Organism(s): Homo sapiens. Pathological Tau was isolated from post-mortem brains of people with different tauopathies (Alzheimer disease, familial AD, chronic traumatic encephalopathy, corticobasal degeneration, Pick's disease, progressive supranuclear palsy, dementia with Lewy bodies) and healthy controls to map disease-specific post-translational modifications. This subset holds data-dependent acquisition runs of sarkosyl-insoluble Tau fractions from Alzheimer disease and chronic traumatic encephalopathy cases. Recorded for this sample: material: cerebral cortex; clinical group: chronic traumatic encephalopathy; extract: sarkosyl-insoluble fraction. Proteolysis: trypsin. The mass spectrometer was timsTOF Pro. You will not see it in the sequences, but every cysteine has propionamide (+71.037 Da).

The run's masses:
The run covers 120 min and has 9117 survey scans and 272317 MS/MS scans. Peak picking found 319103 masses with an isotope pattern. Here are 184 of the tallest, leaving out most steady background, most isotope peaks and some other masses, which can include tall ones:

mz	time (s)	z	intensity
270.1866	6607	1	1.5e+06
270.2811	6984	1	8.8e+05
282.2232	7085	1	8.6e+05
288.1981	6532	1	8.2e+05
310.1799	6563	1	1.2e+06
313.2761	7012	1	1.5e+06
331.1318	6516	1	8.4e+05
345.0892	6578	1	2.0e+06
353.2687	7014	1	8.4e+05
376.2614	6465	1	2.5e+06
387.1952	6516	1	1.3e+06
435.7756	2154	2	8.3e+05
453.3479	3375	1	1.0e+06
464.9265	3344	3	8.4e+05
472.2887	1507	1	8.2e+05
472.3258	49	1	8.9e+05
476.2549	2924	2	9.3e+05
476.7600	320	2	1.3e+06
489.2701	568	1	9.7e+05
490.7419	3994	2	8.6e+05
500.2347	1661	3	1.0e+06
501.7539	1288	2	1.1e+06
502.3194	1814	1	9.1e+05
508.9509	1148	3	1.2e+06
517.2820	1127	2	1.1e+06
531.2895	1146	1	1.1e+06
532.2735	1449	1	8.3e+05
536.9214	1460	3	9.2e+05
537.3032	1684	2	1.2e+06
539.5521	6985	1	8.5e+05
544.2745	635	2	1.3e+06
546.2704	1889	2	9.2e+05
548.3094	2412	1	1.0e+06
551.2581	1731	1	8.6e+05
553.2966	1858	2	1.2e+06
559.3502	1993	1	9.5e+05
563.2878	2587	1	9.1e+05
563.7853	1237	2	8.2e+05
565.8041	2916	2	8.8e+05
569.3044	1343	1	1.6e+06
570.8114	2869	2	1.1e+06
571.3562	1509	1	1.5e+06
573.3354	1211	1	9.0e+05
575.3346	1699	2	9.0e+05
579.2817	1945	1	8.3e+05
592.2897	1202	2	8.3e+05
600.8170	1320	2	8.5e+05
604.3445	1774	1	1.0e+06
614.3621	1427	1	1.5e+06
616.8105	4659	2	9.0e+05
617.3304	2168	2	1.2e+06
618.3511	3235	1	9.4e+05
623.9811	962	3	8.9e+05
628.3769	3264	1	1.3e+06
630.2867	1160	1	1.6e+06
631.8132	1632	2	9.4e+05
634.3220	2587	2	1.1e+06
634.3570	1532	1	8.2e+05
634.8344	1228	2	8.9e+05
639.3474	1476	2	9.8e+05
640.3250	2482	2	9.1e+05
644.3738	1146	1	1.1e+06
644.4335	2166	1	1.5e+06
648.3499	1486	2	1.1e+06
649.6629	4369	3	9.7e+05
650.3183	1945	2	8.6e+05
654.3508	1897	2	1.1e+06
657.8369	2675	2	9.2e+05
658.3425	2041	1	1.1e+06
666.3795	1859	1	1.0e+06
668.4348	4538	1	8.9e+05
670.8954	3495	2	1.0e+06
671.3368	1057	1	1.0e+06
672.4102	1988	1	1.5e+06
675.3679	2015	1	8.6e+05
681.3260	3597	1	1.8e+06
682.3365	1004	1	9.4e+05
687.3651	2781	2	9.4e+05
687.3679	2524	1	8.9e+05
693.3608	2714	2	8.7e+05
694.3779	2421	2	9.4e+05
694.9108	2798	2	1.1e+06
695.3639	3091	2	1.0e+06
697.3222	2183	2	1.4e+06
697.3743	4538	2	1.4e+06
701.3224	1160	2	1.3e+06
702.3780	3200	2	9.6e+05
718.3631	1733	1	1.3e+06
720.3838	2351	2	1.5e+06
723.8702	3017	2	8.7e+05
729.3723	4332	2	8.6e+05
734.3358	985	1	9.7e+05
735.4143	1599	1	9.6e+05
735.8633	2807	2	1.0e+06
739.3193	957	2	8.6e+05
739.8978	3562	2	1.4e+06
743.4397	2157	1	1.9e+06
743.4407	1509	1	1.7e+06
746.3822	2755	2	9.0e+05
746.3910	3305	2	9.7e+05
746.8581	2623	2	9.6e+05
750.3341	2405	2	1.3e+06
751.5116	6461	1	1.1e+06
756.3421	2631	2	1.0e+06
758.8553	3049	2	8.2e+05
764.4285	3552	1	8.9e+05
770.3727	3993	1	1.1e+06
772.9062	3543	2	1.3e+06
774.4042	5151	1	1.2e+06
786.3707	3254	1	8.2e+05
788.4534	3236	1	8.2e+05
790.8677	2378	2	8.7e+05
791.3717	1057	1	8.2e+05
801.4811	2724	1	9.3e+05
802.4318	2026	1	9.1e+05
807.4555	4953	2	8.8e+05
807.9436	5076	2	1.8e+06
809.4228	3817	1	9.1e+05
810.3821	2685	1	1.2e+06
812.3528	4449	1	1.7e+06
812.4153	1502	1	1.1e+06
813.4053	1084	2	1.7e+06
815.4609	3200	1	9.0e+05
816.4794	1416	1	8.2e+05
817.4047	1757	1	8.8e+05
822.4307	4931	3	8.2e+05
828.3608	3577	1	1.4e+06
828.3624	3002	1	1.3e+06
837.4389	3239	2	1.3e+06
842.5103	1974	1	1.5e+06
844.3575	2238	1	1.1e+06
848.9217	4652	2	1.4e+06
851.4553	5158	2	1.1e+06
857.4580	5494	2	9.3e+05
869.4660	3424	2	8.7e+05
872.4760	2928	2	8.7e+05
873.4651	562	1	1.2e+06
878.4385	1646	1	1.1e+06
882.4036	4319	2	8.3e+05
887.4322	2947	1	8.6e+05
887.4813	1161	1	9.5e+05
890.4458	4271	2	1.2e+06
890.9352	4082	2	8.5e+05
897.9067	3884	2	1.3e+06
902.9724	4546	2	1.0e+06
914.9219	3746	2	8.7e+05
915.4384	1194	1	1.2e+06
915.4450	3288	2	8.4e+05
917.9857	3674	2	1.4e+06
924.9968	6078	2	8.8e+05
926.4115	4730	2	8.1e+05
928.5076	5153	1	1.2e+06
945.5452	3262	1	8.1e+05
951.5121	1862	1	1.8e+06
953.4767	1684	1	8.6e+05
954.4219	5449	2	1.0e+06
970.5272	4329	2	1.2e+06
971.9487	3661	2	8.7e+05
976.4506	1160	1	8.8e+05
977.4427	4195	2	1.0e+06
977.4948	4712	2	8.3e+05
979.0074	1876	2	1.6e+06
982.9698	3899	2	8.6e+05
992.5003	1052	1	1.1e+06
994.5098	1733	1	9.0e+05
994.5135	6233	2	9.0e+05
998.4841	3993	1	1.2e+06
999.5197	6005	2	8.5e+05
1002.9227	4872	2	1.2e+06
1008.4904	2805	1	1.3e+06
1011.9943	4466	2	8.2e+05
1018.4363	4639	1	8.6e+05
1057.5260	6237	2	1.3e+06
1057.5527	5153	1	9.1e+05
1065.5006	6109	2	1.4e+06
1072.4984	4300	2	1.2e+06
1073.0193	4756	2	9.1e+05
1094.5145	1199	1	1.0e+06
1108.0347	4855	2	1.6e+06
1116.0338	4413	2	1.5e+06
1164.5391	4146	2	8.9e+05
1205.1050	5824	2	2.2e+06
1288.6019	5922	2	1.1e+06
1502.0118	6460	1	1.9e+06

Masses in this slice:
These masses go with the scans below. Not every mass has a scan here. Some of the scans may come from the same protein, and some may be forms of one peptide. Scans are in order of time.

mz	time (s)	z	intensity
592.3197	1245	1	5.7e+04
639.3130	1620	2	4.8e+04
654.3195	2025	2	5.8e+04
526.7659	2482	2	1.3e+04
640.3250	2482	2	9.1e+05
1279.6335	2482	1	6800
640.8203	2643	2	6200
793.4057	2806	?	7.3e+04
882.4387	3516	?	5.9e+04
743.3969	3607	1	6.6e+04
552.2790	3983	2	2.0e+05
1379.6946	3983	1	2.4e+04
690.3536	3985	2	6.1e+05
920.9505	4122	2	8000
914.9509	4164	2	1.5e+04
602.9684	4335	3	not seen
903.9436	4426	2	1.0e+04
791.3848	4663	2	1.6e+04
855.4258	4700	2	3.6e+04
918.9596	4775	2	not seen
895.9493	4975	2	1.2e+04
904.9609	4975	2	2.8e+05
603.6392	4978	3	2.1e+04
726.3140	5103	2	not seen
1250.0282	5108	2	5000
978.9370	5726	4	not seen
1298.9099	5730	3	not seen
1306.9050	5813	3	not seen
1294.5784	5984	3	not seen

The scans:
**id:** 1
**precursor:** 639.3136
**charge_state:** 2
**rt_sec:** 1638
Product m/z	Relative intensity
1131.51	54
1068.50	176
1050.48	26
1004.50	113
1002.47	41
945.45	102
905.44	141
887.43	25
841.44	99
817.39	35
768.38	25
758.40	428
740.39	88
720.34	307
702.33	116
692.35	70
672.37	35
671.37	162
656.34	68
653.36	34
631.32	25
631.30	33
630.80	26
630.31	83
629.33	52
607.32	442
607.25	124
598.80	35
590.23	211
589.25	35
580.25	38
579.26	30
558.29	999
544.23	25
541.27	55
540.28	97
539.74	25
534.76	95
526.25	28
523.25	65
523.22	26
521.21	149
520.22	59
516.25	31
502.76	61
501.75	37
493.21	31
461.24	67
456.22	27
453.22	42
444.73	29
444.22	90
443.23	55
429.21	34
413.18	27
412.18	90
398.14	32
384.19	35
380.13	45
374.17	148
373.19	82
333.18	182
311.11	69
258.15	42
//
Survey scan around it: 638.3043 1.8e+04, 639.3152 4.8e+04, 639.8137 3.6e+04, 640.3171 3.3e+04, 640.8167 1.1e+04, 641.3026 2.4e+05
Fragment matches: -
Sequences that fit: unknown

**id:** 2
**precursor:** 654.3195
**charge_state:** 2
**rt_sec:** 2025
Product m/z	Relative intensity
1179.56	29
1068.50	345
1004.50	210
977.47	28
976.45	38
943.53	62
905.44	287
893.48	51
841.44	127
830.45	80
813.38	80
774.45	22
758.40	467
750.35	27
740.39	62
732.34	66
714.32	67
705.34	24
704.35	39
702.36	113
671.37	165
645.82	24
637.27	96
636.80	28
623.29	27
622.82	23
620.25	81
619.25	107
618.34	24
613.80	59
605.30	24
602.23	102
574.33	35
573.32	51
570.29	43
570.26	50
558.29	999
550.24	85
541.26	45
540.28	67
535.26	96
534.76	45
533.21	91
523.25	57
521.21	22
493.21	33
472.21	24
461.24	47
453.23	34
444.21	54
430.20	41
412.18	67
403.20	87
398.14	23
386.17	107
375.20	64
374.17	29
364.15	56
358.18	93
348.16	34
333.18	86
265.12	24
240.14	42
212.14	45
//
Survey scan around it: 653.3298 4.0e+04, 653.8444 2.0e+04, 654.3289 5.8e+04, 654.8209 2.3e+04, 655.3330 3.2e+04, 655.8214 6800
Fragment matches:
333.18	y3
461.24	y4
558.29	y5
671.37	y6
758.40	y7
550.24	b4
637.27	b5
750.35	b6
444.21	y4-NH3
540.28	y5-H2O
541.26	y5-NH3
740.39	y7-H2O
533.21	b4-NH3
619.25	b5-H2O
620.25	b5-NH3
732.34	b6-H2O
412.18	internal PQGE
Sequences that fit:
1. [+27.9949]-QVYMSLPQGEK - 80%

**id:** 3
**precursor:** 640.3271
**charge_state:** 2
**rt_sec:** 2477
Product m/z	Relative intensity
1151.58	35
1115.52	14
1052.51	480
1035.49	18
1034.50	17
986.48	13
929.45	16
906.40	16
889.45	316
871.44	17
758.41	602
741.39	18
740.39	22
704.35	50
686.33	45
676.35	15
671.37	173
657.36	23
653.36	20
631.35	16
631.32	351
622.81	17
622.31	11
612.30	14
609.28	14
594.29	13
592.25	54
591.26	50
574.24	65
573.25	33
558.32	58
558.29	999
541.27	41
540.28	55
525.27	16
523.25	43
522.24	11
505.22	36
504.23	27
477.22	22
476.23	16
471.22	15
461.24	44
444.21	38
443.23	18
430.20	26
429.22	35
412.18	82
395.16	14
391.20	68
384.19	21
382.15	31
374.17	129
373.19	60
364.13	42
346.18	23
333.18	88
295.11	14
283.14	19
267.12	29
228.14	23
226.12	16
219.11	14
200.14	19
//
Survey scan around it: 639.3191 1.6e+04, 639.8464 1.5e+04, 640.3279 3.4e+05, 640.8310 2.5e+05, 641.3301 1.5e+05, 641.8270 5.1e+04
Fragment matches:
333.18	y3
461.24	y4
558.29	y5
671.37	y6
758.41	y7
889.45	y8
1052.51	y9
1151.58	y10
228.14	b2
391.20	b3
522.24	b4
443.23	y4-H2O
444.21	y4-NH3
540.28	y5-H2O
541.27	y5-NH3
653.36	y6-H2O
740.39	y7-H2O
741.39	y7-NH3
871.44	y8-H2O
1034.50	y9-H2O
1035.49	y9-NH3
373.19	b3-H2O
374.17	b3-NH3
504.23	b4-H2O
505.22	b4-NH3
591.26	b5-H2O
592.25	b5-NH3
704.35	b6-H2O
929.45	b8-H2O
986.48	b9-H2O
1115.52	b10-H2O
200.14	a2
631.32	p-H2O++
226.12	internal PQ
267.12	internal YM-CO
283.14	internal PQG
295.11	internal YM
364.13	internal YMS-H2O
382.15	internal YMS
412.18	internal PQGE
429.22	internal MSLP
Sequences that fit:
1. QVYMSLPQGEK - 99%

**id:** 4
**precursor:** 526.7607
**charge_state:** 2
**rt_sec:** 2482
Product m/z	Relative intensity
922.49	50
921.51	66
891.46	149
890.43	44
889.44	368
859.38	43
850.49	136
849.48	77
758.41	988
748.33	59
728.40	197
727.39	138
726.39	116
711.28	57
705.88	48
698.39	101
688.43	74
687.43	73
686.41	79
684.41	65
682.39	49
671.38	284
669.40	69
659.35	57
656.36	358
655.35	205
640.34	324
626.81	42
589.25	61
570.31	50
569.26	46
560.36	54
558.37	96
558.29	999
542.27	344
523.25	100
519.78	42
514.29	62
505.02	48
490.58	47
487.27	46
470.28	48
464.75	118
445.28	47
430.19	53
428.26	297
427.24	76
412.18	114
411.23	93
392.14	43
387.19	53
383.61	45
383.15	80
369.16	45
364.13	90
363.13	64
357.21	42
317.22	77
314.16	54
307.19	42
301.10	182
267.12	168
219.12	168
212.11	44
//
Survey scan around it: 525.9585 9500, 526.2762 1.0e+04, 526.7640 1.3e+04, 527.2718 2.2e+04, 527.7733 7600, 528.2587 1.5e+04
Compared with scan 3, the neutral mass is about 227.13 Da lighter. The two peak together, so the shorter may have broken off the longer in the ion source. Shared peaks include that scan's y5, y6, y7 and y8.
Fragment matches:
558.29	y5
671.38	y6
758.41	y7
889.44	y8
364.13	b3-H2O
267.12	a2
412.18	internal PQGE
Sequences that fit:
1. YMSLPQGEK - 99%

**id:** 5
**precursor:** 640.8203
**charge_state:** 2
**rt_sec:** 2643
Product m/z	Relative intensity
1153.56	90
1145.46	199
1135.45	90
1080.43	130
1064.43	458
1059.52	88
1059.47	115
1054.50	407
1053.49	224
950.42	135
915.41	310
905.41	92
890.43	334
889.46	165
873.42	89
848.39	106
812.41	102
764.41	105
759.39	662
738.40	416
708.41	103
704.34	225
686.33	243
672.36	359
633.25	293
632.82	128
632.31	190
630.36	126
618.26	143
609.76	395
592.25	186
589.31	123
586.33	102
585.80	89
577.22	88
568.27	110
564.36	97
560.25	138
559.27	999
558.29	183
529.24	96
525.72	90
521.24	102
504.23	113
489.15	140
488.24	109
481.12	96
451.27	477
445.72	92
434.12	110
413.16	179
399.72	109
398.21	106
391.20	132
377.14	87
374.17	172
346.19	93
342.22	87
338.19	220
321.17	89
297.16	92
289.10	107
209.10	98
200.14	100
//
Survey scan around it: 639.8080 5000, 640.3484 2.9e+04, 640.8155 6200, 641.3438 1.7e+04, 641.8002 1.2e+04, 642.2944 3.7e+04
Relative to scan 3, this peptide measures about 0.99 Da heavier. The peaks in common include scan 3's b3. Moved by the same mass: scan 3's y5 to 559.27, y6 to 672.36, y7 to 759.39, y8 to 890.43, y9 to 1053.49.
Fragment matches:
559.27	y5
672.36	y6
759.39	y7
890.43	y8
445.72	y8++
1053.49	y9
391.20	b3
568.27	y10-NH3++
374.17	b3-NH3
504.23	b4-H2O
592.25	b5-NH3
704.34	b6-H2O
200.14	a2
Sequences that fit:
1. QVYMSLPQ[+0.9840]GEK - 95%

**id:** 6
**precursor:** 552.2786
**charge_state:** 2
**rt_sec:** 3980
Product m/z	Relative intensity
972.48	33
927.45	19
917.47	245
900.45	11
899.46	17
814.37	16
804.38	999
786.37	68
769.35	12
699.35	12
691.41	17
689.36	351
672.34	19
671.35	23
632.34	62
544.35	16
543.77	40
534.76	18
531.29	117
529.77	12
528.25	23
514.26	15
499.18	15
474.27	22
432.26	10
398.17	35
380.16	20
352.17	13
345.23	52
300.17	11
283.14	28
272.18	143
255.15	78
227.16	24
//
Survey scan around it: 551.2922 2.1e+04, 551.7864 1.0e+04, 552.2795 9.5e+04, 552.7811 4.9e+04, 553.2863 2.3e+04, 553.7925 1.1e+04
Fragment matches:
345.23	y3
474.27	y4
531.29	y5
632.34	y6
689.36	y7
804.38	y8
917.47	y9
300.17	b2
514.26	y5-NH3
671.35	y7-H2O
672.34	y7-NH3
786.37	y8-H2O
899.46	y9-H2O
272.18	a2
543.77	p-NH3++
Sequences that fit:
1. WIDGTGEGLR - 99%

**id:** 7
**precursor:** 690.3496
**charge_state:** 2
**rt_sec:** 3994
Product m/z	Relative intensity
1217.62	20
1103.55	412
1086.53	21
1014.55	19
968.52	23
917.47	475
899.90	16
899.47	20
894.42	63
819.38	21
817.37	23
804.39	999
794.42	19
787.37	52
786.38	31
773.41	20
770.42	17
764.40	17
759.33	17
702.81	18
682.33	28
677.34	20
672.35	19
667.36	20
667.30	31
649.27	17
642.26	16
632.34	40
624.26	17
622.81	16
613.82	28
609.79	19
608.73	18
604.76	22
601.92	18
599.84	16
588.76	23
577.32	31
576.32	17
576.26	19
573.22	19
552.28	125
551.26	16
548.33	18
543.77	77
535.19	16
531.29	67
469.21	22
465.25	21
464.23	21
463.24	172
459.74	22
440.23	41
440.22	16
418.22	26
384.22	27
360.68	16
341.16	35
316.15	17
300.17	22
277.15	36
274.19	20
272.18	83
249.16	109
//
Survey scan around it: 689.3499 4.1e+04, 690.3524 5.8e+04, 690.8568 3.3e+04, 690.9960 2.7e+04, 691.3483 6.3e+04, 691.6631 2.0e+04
Compared with scan 6, the neutral mass is about 276.14 Da heavier. The peaks in common include scan 6's y5, y6, y8 and y9. Shifted by that mass: scan 6's b2 to 576.32 (b4 here).
Fragment matches:
531.29	y5
632.34	y6
804.39	y8
917.47	y9
1103.55	y10
552.28	y10++
277.15	b2
463.24	b3
576.32	b4
786.38	y8-H2O
787.37	y8-NH3
899.47	y9-H2O
1086.53	y10-NH3
543.77	y10-NH3++
249.16	a2
548.33	a4
Sequences that fit:
1. YIWIDGTGEGLR - 85%

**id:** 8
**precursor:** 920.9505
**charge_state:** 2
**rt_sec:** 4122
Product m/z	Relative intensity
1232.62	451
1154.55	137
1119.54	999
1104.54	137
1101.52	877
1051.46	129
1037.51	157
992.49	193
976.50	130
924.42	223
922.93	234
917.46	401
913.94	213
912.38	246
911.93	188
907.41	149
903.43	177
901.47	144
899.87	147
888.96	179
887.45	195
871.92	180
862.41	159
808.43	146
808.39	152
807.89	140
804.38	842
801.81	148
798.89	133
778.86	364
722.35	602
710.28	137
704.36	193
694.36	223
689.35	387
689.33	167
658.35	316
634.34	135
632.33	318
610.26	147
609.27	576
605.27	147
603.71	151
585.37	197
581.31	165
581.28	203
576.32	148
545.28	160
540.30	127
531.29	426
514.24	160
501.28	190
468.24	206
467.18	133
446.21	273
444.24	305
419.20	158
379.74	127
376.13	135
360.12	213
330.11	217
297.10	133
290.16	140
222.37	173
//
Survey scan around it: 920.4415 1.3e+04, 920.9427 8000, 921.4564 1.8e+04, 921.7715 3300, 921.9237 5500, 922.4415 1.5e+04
Against scan 7, this peptide measures about 461.20 Da heavier. Recurring here: scan 7's y5, y6, y8 and y9. Shifted by that mass: scan 7's b3 to 924.42 (b7 here), b4 to 1037.51 (b8 here).
Fragment matches:
531.29	y5
632.33	y6
689.35	y7
804.38	y8
917.46	y9
1119.54	y10
1232.62	y11
446.21	b4
609.27	b5
722.35	b6
924.42	b7
1037.51	b8
1101.52	y10-H2O
798.89	y14-NH3++
862.41	y15-H2O++
658.35	b6-CH4SO
907.41	b7-NH3
911.93	p-H2O++
Sequences that fit:
1. VQAM[+15.9949]YIW[+15.9949]IDGTGEGLR - 90%

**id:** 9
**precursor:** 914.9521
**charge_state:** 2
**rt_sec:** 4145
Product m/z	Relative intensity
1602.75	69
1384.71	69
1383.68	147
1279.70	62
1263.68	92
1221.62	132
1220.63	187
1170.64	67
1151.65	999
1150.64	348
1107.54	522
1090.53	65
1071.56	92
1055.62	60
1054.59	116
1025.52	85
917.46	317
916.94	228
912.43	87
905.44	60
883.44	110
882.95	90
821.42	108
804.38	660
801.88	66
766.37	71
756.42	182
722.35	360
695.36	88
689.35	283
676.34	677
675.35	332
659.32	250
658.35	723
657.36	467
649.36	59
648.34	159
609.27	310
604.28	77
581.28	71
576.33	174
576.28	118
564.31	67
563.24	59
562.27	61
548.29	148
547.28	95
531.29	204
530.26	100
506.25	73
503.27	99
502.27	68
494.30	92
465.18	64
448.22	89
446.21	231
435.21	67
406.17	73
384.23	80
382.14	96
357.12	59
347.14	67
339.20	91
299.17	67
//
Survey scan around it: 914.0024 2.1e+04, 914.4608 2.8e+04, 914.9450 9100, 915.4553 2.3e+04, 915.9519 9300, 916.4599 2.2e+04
Against scan 8, the neutral mass is about 12.00 Da lighter. The peaks in common include that scan's b4, b5, b6, y5, y7, y8 and y9. Moved by the same mass: that scan's b7 to 912.43, b8 to 1025.52, y10 to 1107.54, y11 to 1220.63.
Fragment matches:
531.29	y5
689.35	y7
804.38	y8
917.46	y9
1107.54	y10
1220.63	y11
1383.68	y12
299.17	b3
446.21	b4
609.27	b5
722.35	b6
912.43	b7
1025.52	b8
1090.53	y10-NH3
581.28	a5
882.95	p-CH4SO++
347.14	internal QAM[+15.9949]
382.14	internal AM[+15.9949]Y
Sequences that fit:
1. VQAM[+15.9949]YIW[+3.9949]IDGTGEGLR - 90%

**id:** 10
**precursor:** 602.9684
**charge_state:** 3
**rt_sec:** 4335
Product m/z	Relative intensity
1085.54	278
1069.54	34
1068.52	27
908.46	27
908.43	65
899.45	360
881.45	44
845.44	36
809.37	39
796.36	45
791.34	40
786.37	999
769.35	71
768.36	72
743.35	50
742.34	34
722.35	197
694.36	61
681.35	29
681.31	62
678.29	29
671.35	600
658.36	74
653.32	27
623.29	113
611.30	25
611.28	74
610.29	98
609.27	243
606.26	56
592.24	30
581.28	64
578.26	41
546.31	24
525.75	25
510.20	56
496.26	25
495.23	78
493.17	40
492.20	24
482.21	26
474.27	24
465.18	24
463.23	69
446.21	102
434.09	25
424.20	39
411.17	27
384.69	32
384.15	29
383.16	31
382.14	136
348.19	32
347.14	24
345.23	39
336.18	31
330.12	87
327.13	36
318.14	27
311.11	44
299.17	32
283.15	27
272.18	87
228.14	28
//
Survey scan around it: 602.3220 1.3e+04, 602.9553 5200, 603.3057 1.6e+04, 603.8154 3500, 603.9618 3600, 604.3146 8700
Relative to scan 8, the neutral mass is about 34.00 Da lighter. Shared peaks include that scan's b4, b5 and b6. Moved by the same mass: scan 8's y10 to 1085.54.
Fragment matches:
474.27	y4
671.35	y7
336.18	y7++
786.37	y8
899.45	y9
1085.54	y10
681.35	y12++
299.17	b3
446.21	b4
609.27	b5
722.35	b6
908.43	b7
768.36	y8-H2O
769.35	y8-NH3
384.69	y8-H2O++
881.45	y9-H2O
592.24	b5-NH3
658.36	b6-CH4SO
581.28	a5
694.36	a6
327.13	internal GT[-18.0106]GE
347.14	internal QAM[+15.9949]
382.14	internal AM[+15.9949]Y
463.23	internal YIW
495.23	internal AM[+15.9949]YI
510.20	internal QAM[+15.9949]Y
Sequences that fit:
1. VQAM[+15.9949]YIWIDGT[-18.0106]GEGLR - 80%
2. VQAM[+15.9949]YIWIDGTGE[-18.0106]GLR - 5%
The fragments leave the site open.

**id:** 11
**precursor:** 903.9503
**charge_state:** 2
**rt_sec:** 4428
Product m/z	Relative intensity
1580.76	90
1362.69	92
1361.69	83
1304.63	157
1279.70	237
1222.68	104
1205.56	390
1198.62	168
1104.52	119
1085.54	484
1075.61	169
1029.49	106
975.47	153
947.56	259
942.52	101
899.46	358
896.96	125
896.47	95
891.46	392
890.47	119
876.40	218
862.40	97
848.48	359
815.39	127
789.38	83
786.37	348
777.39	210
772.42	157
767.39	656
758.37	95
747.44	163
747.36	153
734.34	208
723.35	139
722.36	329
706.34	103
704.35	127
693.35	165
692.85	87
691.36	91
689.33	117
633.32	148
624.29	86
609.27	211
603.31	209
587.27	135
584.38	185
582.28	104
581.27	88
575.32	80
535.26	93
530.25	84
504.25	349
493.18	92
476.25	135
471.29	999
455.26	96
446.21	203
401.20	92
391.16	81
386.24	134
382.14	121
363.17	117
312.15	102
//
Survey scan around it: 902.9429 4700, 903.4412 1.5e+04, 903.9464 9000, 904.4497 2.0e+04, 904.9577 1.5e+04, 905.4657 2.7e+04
Fragment matches:
786.37	y8
899.46	y9
1085.54	y10
1198.62	y11
1361.69	y12
446.21	b4
609.27	b5
722.36	b6
704.35	b6-H2O
581.27	a5
1362.69	y12 iso1
Sequences that fit:
1. VQAM[+15.9949]YIWIDGT[-18.0106]GEGLR - 20%
2. VQAM[+15.9949]YIWID[-18.0106]GTGEGLR - 10%
3. VQAM[+15.9949]YIWIDGTGE[-18.0106]GLR - 10%
The fragments leave the site open.

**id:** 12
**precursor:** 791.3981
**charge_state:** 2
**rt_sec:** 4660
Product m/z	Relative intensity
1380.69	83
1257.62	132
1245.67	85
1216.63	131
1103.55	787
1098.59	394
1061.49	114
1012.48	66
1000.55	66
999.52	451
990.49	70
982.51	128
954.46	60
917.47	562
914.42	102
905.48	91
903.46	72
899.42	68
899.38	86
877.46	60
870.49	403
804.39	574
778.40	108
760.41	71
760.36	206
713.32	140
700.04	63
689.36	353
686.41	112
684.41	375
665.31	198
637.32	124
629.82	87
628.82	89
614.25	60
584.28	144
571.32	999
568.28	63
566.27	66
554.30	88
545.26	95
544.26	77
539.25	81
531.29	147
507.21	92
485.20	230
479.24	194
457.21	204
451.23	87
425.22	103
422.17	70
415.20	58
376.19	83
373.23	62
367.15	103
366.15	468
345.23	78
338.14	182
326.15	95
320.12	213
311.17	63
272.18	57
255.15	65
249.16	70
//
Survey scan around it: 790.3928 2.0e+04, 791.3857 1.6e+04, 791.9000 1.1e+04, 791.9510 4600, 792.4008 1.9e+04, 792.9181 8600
Relative to scan 7, this peptide measures about 202.10 Da heavier. Shared peaks include that scan's y5, y8, y9 and y10. Moved by the same mass: scan 7's b4 to 778.40 (b6 here).
Fragment matches:
345.23	y3
531.29	y5
689.36	y7
804.39	y8
917.47	y9
1103.55	y10
1216.63	y11
366.15	b3
479.24	b4
665.31	b5
778.40	b6
637.32	a5
Sequences that fit:
1. AMYIWIDGTGEGLR - 99%

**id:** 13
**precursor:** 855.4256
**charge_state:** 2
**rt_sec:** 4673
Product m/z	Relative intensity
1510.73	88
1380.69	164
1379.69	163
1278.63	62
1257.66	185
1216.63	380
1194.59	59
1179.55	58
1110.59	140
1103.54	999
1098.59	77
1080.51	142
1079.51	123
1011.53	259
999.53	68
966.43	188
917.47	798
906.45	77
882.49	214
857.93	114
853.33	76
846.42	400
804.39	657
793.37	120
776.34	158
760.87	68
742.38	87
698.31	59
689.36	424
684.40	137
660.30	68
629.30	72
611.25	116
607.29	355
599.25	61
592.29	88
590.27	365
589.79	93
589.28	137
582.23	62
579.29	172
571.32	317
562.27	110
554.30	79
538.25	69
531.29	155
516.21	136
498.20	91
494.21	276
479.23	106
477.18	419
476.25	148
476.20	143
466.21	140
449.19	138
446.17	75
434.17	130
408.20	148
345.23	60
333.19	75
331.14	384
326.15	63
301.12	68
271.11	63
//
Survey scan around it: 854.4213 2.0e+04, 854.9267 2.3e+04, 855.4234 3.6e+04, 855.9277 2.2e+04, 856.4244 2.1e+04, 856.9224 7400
Relative to scan 12, this peptide measures about 128.06 Da heavier. The peaks in common include that scan's y3, y5, y7, y8, y9, y10 and y11. Moved by the same mass: that scan's b3 to 494.21 (b4 here), b4 to 607.29 (b5 here), b5 to 793.37 (b6 here), b6 to 906.45 (b7 here).
Fragment matches:
345.23	y3
531.29	y5
689.36	y7
804.39	y8
917.47	y9
1103.54	y10
1216.63	y11
1379.69	y12
1510.73	y13
331.14	b3
494.21	b4
607.29	b5
793.37	b6
906.45	b7
1179.55	b10
476.20	b4-H2O
477.18	b4-NH3
589.28	b5-H2O
590.27	b5-NH3
776.34	b6-NH3
466.21	a4
579.29	a5
846.42	p-H2O++
408.20	internal MYI
479.23	internal AMYI
1380.69	y12 iso1
Sequences that fit:
1. QAMYIWIDGTGEGLR - 99%

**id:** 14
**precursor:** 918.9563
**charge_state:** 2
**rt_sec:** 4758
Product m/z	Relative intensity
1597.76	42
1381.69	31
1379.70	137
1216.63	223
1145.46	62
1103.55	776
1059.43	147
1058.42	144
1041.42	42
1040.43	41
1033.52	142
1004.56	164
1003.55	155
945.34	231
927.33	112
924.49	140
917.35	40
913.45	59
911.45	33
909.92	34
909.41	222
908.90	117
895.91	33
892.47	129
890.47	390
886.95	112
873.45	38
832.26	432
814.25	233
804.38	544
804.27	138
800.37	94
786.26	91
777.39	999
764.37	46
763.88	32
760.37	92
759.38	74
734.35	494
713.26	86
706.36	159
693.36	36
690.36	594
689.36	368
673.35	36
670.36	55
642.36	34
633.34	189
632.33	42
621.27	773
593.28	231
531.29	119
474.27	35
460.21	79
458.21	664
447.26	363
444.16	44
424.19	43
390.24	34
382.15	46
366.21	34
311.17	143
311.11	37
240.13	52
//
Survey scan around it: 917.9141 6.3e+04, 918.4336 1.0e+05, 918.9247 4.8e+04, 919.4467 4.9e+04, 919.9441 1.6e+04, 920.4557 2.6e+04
Compared with scan 8, this peptide measures about 3.99 Da lighter. Shared peaks include that scan's y5, y6, y7 and y8. Shifted by that mass: that scan's b8 to 1033.52.
Fragment matches:
474.27	y4
531.29	y5
632.33	y6
689.36	y7
804.38	y8
1103.55	y10
1216.63	y11
1379.70	y12
690.36	y12++
458.21	b4
621.27	b5
734.35	b6
1033.52	b8
593.28	a5
706.36	a6
Sequences that fit:
1. [+27.9949]-VQAMYIWIDGTGEGLR - 90%

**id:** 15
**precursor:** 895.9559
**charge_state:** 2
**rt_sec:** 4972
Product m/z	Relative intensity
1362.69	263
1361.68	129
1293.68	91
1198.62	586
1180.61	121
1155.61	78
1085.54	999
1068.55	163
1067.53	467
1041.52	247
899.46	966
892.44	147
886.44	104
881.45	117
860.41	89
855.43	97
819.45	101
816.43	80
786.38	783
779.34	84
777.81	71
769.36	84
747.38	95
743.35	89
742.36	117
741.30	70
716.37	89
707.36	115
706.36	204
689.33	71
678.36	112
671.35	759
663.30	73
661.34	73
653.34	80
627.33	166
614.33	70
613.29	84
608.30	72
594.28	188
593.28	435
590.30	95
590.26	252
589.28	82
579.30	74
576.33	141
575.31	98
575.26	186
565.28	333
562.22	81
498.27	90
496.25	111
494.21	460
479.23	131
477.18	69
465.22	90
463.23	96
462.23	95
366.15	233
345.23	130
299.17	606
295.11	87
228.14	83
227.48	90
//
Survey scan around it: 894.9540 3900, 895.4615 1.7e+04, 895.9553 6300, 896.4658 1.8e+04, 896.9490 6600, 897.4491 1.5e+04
Fragment matches:
345.23	y3
614.33	y6
671.35	y7
786.38	y8
899.46	y9
1085.54	y10
1198.62	y11
1361.68	y12
299.17	b3
593.28	b5
706.36	b6
892.44	b7
496.25	y5-NH3
653.34	y7-H2O
769.36	y8-NH3
881.45	y9-H2O
1067.53	y10-H2O
1180.61	y11-H2O
575.26	b5-H2O
689.33	b6-NH3
565.28	a5
678.36	a6
295.11	internal MY
366.15	internal AMY
463.23	internal YIW
479.23	internal AMYI
494.21	internal QAMY
594.28	internal MYIW
Sequences that fit:
1. VQAMYIWIDGTGE[-18.0106]GLR - 50%
2. VQAMYIWIDGT[-18.0106]GEGLR - 35%
The fragments leave the site open.

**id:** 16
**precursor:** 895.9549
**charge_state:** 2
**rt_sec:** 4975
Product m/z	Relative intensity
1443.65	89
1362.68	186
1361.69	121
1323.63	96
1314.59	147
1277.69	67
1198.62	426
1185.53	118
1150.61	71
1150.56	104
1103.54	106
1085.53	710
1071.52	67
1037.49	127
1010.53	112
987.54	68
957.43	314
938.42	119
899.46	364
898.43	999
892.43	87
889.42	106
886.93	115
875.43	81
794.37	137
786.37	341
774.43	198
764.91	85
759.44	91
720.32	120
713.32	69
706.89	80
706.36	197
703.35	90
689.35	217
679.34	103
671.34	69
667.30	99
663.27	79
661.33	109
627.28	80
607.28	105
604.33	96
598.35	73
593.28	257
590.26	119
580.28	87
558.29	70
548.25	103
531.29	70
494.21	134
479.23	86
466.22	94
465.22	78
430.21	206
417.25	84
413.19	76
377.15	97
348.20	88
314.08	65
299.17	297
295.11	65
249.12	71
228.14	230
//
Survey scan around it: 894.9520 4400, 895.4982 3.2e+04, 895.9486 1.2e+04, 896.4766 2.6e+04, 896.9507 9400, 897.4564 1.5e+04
Relative to scan 9, this peptide measures about 37.99 Da lighter. Shared peaks include scan 9's b3, y5 and y7.
Fragment matches:
531.29	y5
689.35	y7
786.37	y8
899.46	y9
1085.53	y10
1198.62	y11
1361.69	y12
228.14	b2
299.17	b3
430.21	b4
593.28	b5
706.36	b6
892.43	b7
671.34	y7-H2O
413.19	b4-NH3
875.43	b7-NH3
886.93	p-H2O++
295.11	internal MY
479.23	internal AMYI
494.21	internal QAMY
Sequences that fit:
1. VQAMYIWID[-18.0106]GTGEGLR - 80%
2. VQAMYIWIDGT[-18.0106]GEGLR - 5%
The fragments leave the site open.

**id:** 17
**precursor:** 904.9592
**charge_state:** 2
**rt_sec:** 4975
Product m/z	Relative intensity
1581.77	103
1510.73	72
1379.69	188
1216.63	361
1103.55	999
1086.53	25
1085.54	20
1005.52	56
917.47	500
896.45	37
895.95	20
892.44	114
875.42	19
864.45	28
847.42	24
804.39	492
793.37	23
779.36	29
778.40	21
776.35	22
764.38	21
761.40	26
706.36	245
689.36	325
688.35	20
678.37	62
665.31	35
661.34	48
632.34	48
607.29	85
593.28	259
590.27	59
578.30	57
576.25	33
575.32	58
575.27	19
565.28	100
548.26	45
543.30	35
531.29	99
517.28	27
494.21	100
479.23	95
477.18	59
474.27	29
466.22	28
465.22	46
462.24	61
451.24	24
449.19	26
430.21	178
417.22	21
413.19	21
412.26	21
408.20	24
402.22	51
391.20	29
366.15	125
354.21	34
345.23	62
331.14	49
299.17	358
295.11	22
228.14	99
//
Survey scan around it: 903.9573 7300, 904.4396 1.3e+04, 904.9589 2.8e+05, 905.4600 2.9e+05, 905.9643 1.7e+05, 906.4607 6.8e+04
Compared with scan 14, this peptide measures about 27.99 Da lighter. Recurring here: that scan's y4, y5, y6, y7, y8, y10, y11 and y12. Shifted by that mass: that scan's b4 to 430.21, b5 to 593.28, b6 to 706.36, b8 to 1005.52.
Fragment matches:
345.23	y3
474.27	y4
531.29	y5
632.34	y6
689.36	y7
804.39	y8
917.47	y9
1103.55	y10
1216.63	y11
1379.69	y12
1510.73	y13
1581.77	y14
228.14	b2
299.17	b3
430.21	b4
593.28	b5
706.36	b6
892.44	b7
1005.52	b8
1085.54	y10-H2O
1086.53	y10-NH3
413.19	b4-NH3
575.27	b5-H2O
576.25	b5-NH3
688.35	b6-H2O
875.42	b7-NH3
402.22	a4
565.28	a5
678.37	a6
864.45	a7
895.95	p-H2O++
896.45	p-NH3++
295.11	internal MY
331.14	internal QAM
366.15	internal AMY
408.20	internal MYI
479.23	internal AMYI
494.21	internal QAMY
Sequences that fit:
1. VQAMYIWIDGTGEGLR - 99%

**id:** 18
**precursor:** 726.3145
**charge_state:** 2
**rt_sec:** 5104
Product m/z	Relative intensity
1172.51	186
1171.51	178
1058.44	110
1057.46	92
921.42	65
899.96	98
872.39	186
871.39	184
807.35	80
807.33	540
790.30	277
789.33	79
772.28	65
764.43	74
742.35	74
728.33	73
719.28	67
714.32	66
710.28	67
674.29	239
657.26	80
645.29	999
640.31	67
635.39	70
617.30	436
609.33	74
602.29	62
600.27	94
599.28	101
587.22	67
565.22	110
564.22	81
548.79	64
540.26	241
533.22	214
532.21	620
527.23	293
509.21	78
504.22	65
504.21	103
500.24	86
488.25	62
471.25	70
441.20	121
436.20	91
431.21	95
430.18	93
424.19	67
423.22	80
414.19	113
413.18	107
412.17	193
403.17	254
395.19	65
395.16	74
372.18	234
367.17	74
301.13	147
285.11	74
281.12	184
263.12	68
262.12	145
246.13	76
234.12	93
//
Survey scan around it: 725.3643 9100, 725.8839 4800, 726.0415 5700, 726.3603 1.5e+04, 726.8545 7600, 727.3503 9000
Fragment matches:
281.12	y2
395.16	y3
710.28	y5
807.33	y6
403.17	b3
532.21	b4
645.29	b5
742.35	b6
871.39	b7
1057.46	b8
1171.51	b9
564.22	y4-NH3
789.33	y6-H2O
790.30	y6-NH3
246.13	a2
504.21	a4
617.30	a5
301.13	internal WN
372.18	internal EEL
471.25	internal VEEL
527.23	internal PEWN
674.29	internal PEWNF
872.39	b7 iso1
Sequences that fit:
1. CVEELPEWNFD - 99%

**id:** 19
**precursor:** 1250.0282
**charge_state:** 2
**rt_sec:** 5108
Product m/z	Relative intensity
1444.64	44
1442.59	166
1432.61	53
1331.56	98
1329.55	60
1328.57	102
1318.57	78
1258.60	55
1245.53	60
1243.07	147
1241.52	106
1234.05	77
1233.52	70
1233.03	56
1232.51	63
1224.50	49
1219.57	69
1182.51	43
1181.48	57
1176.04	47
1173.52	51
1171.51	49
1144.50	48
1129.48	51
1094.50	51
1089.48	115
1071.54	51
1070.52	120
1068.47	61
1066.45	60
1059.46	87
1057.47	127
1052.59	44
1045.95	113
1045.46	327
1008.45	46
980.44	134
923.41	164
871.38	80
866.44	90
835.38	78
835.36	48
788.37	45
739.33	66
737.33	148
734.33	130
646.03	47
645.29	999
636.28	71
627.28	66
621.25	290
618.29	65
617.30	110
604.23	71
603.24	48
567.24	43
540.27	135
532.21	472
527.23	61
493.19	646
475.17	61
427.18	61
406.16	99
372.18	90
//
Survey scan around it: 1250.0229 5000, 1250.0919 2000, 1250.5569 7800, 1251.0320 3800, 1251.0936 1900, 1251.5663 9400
Against scan 18, the neutral mass is about 1047.43 Da heavier. Recurring here: that scan's b4, b5, b7, b8 and b9. Moved by the same mass: that scan's y2 to 1328.57 (y13 here), y3 to 1442.59 (y14 here).
Fragment matches:
406.16	y4
493.19	y5
621.25	y6
734.33	y7
835.38	y8
1066.45	y11
1181.48	y12
1328.57	y13
1442.59	y14
532.21	b4
645.29	b5
871.38	b7
1057.47	b8
1171.51	b9
1318.57	b10
475.17	y5-H2O
603.24	y6-H2O
604.23	y6-NH3
627.28	b5-H2O
617.30	a5
1241.52	p-NH3++
372.18	internal EEL
527.23	internal PEWN
Sequences that fit:
1. CVEELPEWNFDGSSTLQSEGSN - 99%

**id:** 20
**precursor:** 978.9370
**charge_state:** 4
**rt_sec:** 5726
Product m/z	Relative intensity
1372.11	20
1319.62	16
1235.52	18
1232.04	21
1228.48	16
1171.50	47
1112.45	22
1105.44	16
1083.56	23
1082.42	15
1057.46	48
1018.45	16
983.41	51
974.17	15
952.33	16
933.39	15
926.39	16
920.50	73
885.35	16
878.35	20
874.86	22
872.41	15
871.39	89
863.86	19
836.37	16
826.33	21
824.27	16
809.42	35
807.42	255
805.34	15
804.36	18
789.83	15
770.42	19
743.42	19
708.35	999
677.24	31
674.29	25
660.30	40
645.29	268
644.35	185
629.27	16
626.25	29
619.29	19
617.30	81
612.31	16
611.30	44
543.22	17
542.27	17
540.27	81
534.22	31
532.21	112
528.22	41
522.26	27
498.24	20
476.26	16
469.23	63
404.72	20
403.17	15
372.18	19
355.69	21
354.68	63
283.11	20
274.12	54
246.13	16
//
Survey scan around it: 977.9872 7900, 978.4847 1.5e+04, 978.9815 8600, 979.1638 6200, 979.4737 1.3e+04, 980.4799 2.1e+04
Against scan 19, the neutral mass is about 1413.68 Da heavier. Recurring here: that scan's b4, b5, b7, b8 and b9.
Fragment matches:
469.23	y3
540.27	y4
611.30	y5
708.35	y6
354.68	y6++
807.42	y7
920.50	y8
1083.56	y9
274.12	b2
403.17	b3
532.21	b4
645.29	b5
871.39	b7
1057.46	b8
1171.50	b9
476.26	y4-CH4SO
644.35	y6-CH4SO
743.42	y7-CH4SO
1232.04	y23-NH3++
246.13	a2
617.30	a5
372.18	internal EEL
Sequences that fit:
1. CVEELPEWNFDGSSTLQSEGSNSDM[+15.9949]YLVPAAM[+15.9949]FR - 90%

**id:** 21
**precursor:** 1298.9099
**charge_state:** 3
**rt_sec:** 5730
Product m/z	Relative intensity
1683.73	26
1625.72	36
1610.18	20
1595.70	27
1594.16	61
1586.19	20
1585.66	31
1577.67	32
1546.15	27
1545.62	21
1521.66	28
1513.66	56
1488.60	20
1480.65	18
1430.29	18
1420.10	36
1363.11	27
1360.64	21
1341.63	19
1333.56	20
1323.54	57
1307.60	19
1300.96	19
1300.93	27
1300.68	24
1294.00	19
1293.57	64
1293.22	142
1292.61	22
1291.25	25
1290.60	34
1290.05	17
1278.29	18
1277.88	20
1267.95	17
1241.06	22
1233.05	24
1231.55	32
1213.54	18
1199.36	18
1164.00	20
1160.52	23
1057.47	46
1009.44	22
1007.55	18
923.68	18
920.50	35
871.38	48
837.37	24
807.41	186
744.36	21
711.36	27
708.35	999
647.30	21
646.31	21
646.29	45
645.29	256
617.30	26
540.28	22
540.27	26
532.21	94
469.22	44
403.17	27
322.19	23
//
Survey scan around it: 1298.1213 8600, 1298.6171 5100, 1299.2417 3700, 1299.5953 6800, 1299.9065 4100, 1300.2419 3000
Fragment matches:
322.19	y2
1231.55	y23++
1625.72	y29++
403.17	b3
532.21	b4
645.29	b5
871.38	b7
1057.47	b8
1577.67	b13
617.30	a5
1293.22	p-NH3+++
Sequences that fit:
1. CVEELPEWNFDGSSTLQSEGSNSD[+14.0157]MYLVPAAMFR - 20%
2. CVEELPEWNFDGSSTLQSE[+14.0157]GSNSDMYLVPAAMFR - 10%
3. CVEELPEWNFD[+14.0157]GSSTLQSEGSNSDMYLVPAAMFR - 5%
The fragments leave the site open.

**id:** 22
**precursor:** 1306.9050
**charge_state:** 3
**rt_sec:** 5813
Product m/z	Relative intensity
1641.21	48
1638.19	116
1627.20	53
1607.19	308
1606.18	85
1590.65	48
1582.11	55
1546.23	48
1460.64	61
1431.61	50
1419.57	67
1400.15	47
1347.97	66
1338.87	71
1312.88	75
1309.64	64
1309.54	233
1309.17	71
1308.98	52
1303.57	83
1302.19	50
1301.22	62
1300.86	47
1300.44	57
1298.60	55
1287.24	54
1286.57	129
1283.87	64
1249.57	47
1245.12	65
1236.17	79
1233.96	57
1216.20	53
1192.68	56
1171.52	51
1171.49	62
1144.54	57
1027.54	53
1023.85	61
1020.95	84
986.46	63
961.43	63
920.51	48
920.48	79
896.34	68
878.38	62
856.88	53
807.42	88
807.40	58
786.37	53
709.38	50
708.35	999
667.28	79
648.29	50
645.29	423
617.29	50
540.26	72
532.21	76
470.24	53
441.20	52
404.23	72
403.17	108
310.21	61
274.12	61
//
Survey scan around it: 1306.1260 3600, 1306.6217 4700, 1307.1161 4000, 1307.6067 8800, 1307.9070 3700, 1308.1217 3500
Fragment matches:
540.26	y4
708.35	y6
807.42	y7
920.51	y8
1020.95	y18++
1431.61	y26++
274.12	b2
403.17	b3
532.21	b4
645.29	b5
1171.52	b9
1301.22	p-NH3+++
310.21	internal LVP
Sequences that fit:
1. CVEELPEWNFDGSSTLQSEGSNSDMYLVPAAM[+15.9949]FR and a sodium ion in place of a proton (+21.982 Da), position not fixed by the fragments - 40%

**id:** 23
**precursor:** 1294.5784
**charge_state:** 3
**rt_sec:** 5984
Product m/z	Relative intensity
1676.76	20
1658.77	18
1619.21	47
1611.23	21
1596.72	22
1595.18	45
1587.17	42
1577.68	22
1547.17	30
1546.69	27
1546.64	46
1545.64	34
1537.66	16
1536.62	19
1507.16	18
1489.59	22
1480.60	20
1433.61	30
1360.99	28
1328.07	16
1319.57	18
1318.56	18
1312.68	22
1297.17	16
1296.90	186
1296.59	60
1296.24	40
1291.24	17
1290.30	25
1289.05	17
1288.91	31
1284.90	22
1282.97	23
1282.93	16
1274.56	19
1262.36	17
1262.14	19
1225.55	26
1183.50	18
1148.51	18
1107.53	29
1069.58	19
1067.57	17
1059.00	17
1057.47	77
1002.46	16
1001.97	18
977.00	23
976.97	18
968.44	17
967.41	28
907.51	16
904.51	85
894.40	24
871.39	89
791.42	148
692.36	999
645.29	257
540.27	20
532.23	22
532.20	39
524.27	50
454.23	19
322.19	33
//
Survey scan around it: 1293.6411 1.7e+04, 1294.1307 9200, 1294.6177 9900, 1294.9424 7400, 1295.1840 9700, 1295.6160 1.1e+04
Fragment matches:
322.19	y2
524.27	y4
692.36	y6
791.42	y7
904.51	y8
1067.57	y9
1658.77	y15
894.40	y16++
532.20	b4
645.29	b5
871.39	b7
1057.47	b8
1433.61	b11
1577.68	b13
Sequences that fit:
1. CVEELPEWNFDGSSTLQSEGSNSDMYLVPAAMFR as its M+1 isotope - 35%
2. CVEELPEWNFDGSSTLQ[+0.9840]SEGSNSDMYLVPAAMFR - 30%
3. CVEELPEWN[+0.9840]FDGSSTLQSEGSNSDMYLVPAAMFR - 15%
4. CVEELPEWNFDGSSTLQSEGSN[+0.9840]SDMYLVPAAMFR - 5%

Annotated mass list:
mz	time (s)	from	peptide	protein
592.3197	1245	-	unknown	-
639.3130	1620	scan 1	unknown	-
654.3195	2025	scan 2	[+27.9949]-QVYMSLPQGEK (uncertain)	GLUL, if the peptide is right
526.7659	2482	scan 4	YMSLPQGEK	GLUL
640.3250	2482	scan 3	QVYMSLPQGEK	GLUL
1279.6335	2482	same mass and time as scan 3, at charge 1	QVYMSLPQGEK	GLUL
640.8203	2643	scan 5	QVYMSLPQ[+0.9840]GEK	GLUL
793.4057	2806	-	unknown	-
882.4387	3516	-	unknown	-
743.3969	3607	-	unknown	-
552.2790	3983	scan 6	WIDGTGEGLR	GLUL
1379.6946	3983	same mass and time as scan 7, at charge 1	YIWIDGTGEGLR	GLUL
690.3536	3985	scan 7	YIWIDGTGEGLR	GLUL
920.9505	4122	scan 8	VQAM[+15.9949]YIW[+15.9949]IDGTGEGLR	GLUL
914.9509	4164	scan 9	VQAM[+15.9949]YIW[+3.9949]IDGTGEGLR	GLUL
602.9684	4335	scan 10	VQAM[+15.9949]YIWIDGT[-18.0106]GEGLR (site uncertain)	GLUL
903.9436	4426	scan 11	VQAM[+15.9949]YIWIDGT[-18.0106]GEGLR (only a guess)	GLUL, if the peptide is right
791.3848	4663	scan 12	AMYIWIDGTGEGLR	GLUL
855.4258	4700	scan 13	QAMYIWIDGTGEGLR	GLUL
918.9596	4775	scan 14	[+27.9949]-VQAMYIWIDGTGEGLR	GLUL
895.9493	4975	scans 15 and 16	VQAMYIWID[-18.0106]GTGEGLR (site uncertain)	GLUL
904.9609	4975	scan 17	VQAMYIWIDGTGEGLR	GLUL
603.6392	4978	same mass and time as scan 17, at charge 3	VQAMYIWIDGTGEGLR	GLUL
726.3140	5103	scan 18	CVEELPEWNFD	GLUL
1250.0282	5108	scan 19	CVEELPEWNFDGSSTLQSEGSN	GLUL
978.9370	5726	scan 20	CVEELPEWNFDGSSTLQSEGSNSDM[+15.9949]YLVPAAM[+15.9949]FR	GLUL
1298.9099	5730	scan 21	CVEELPEWNFDGSSTLQSEGSNSD[+14.0157]MYLVPAAMFR (only a guess)	GLUL, if the peptide is right
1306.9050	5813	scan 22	CVEELPEWNFDGSSTLQSEGSNSDMYLVPAAM[+15.9949]FR + a sodium ion in place of a proton (+21.982 Da) (site open) (only a guess)	GLUL, if the peptide is right
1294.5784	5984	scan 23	CVEELPEWNFDGSSTLQSEGSNSDMYLVPAAMFR as its M+1 isotope (modification uncertain)	GLUL

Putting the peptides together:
- Scans 3, 4, 5, 6, 7, 8, 9, 10, 12, 13, 14, 15, 16, 17, 18, 19, 20 and 23: 10 peptides of Glutamine synthetase (GLUL, P15104). These scans cover residues 15-41 and 53-86 of its 373 residues. Scans 2, 11, 21 and 22 may belong here too.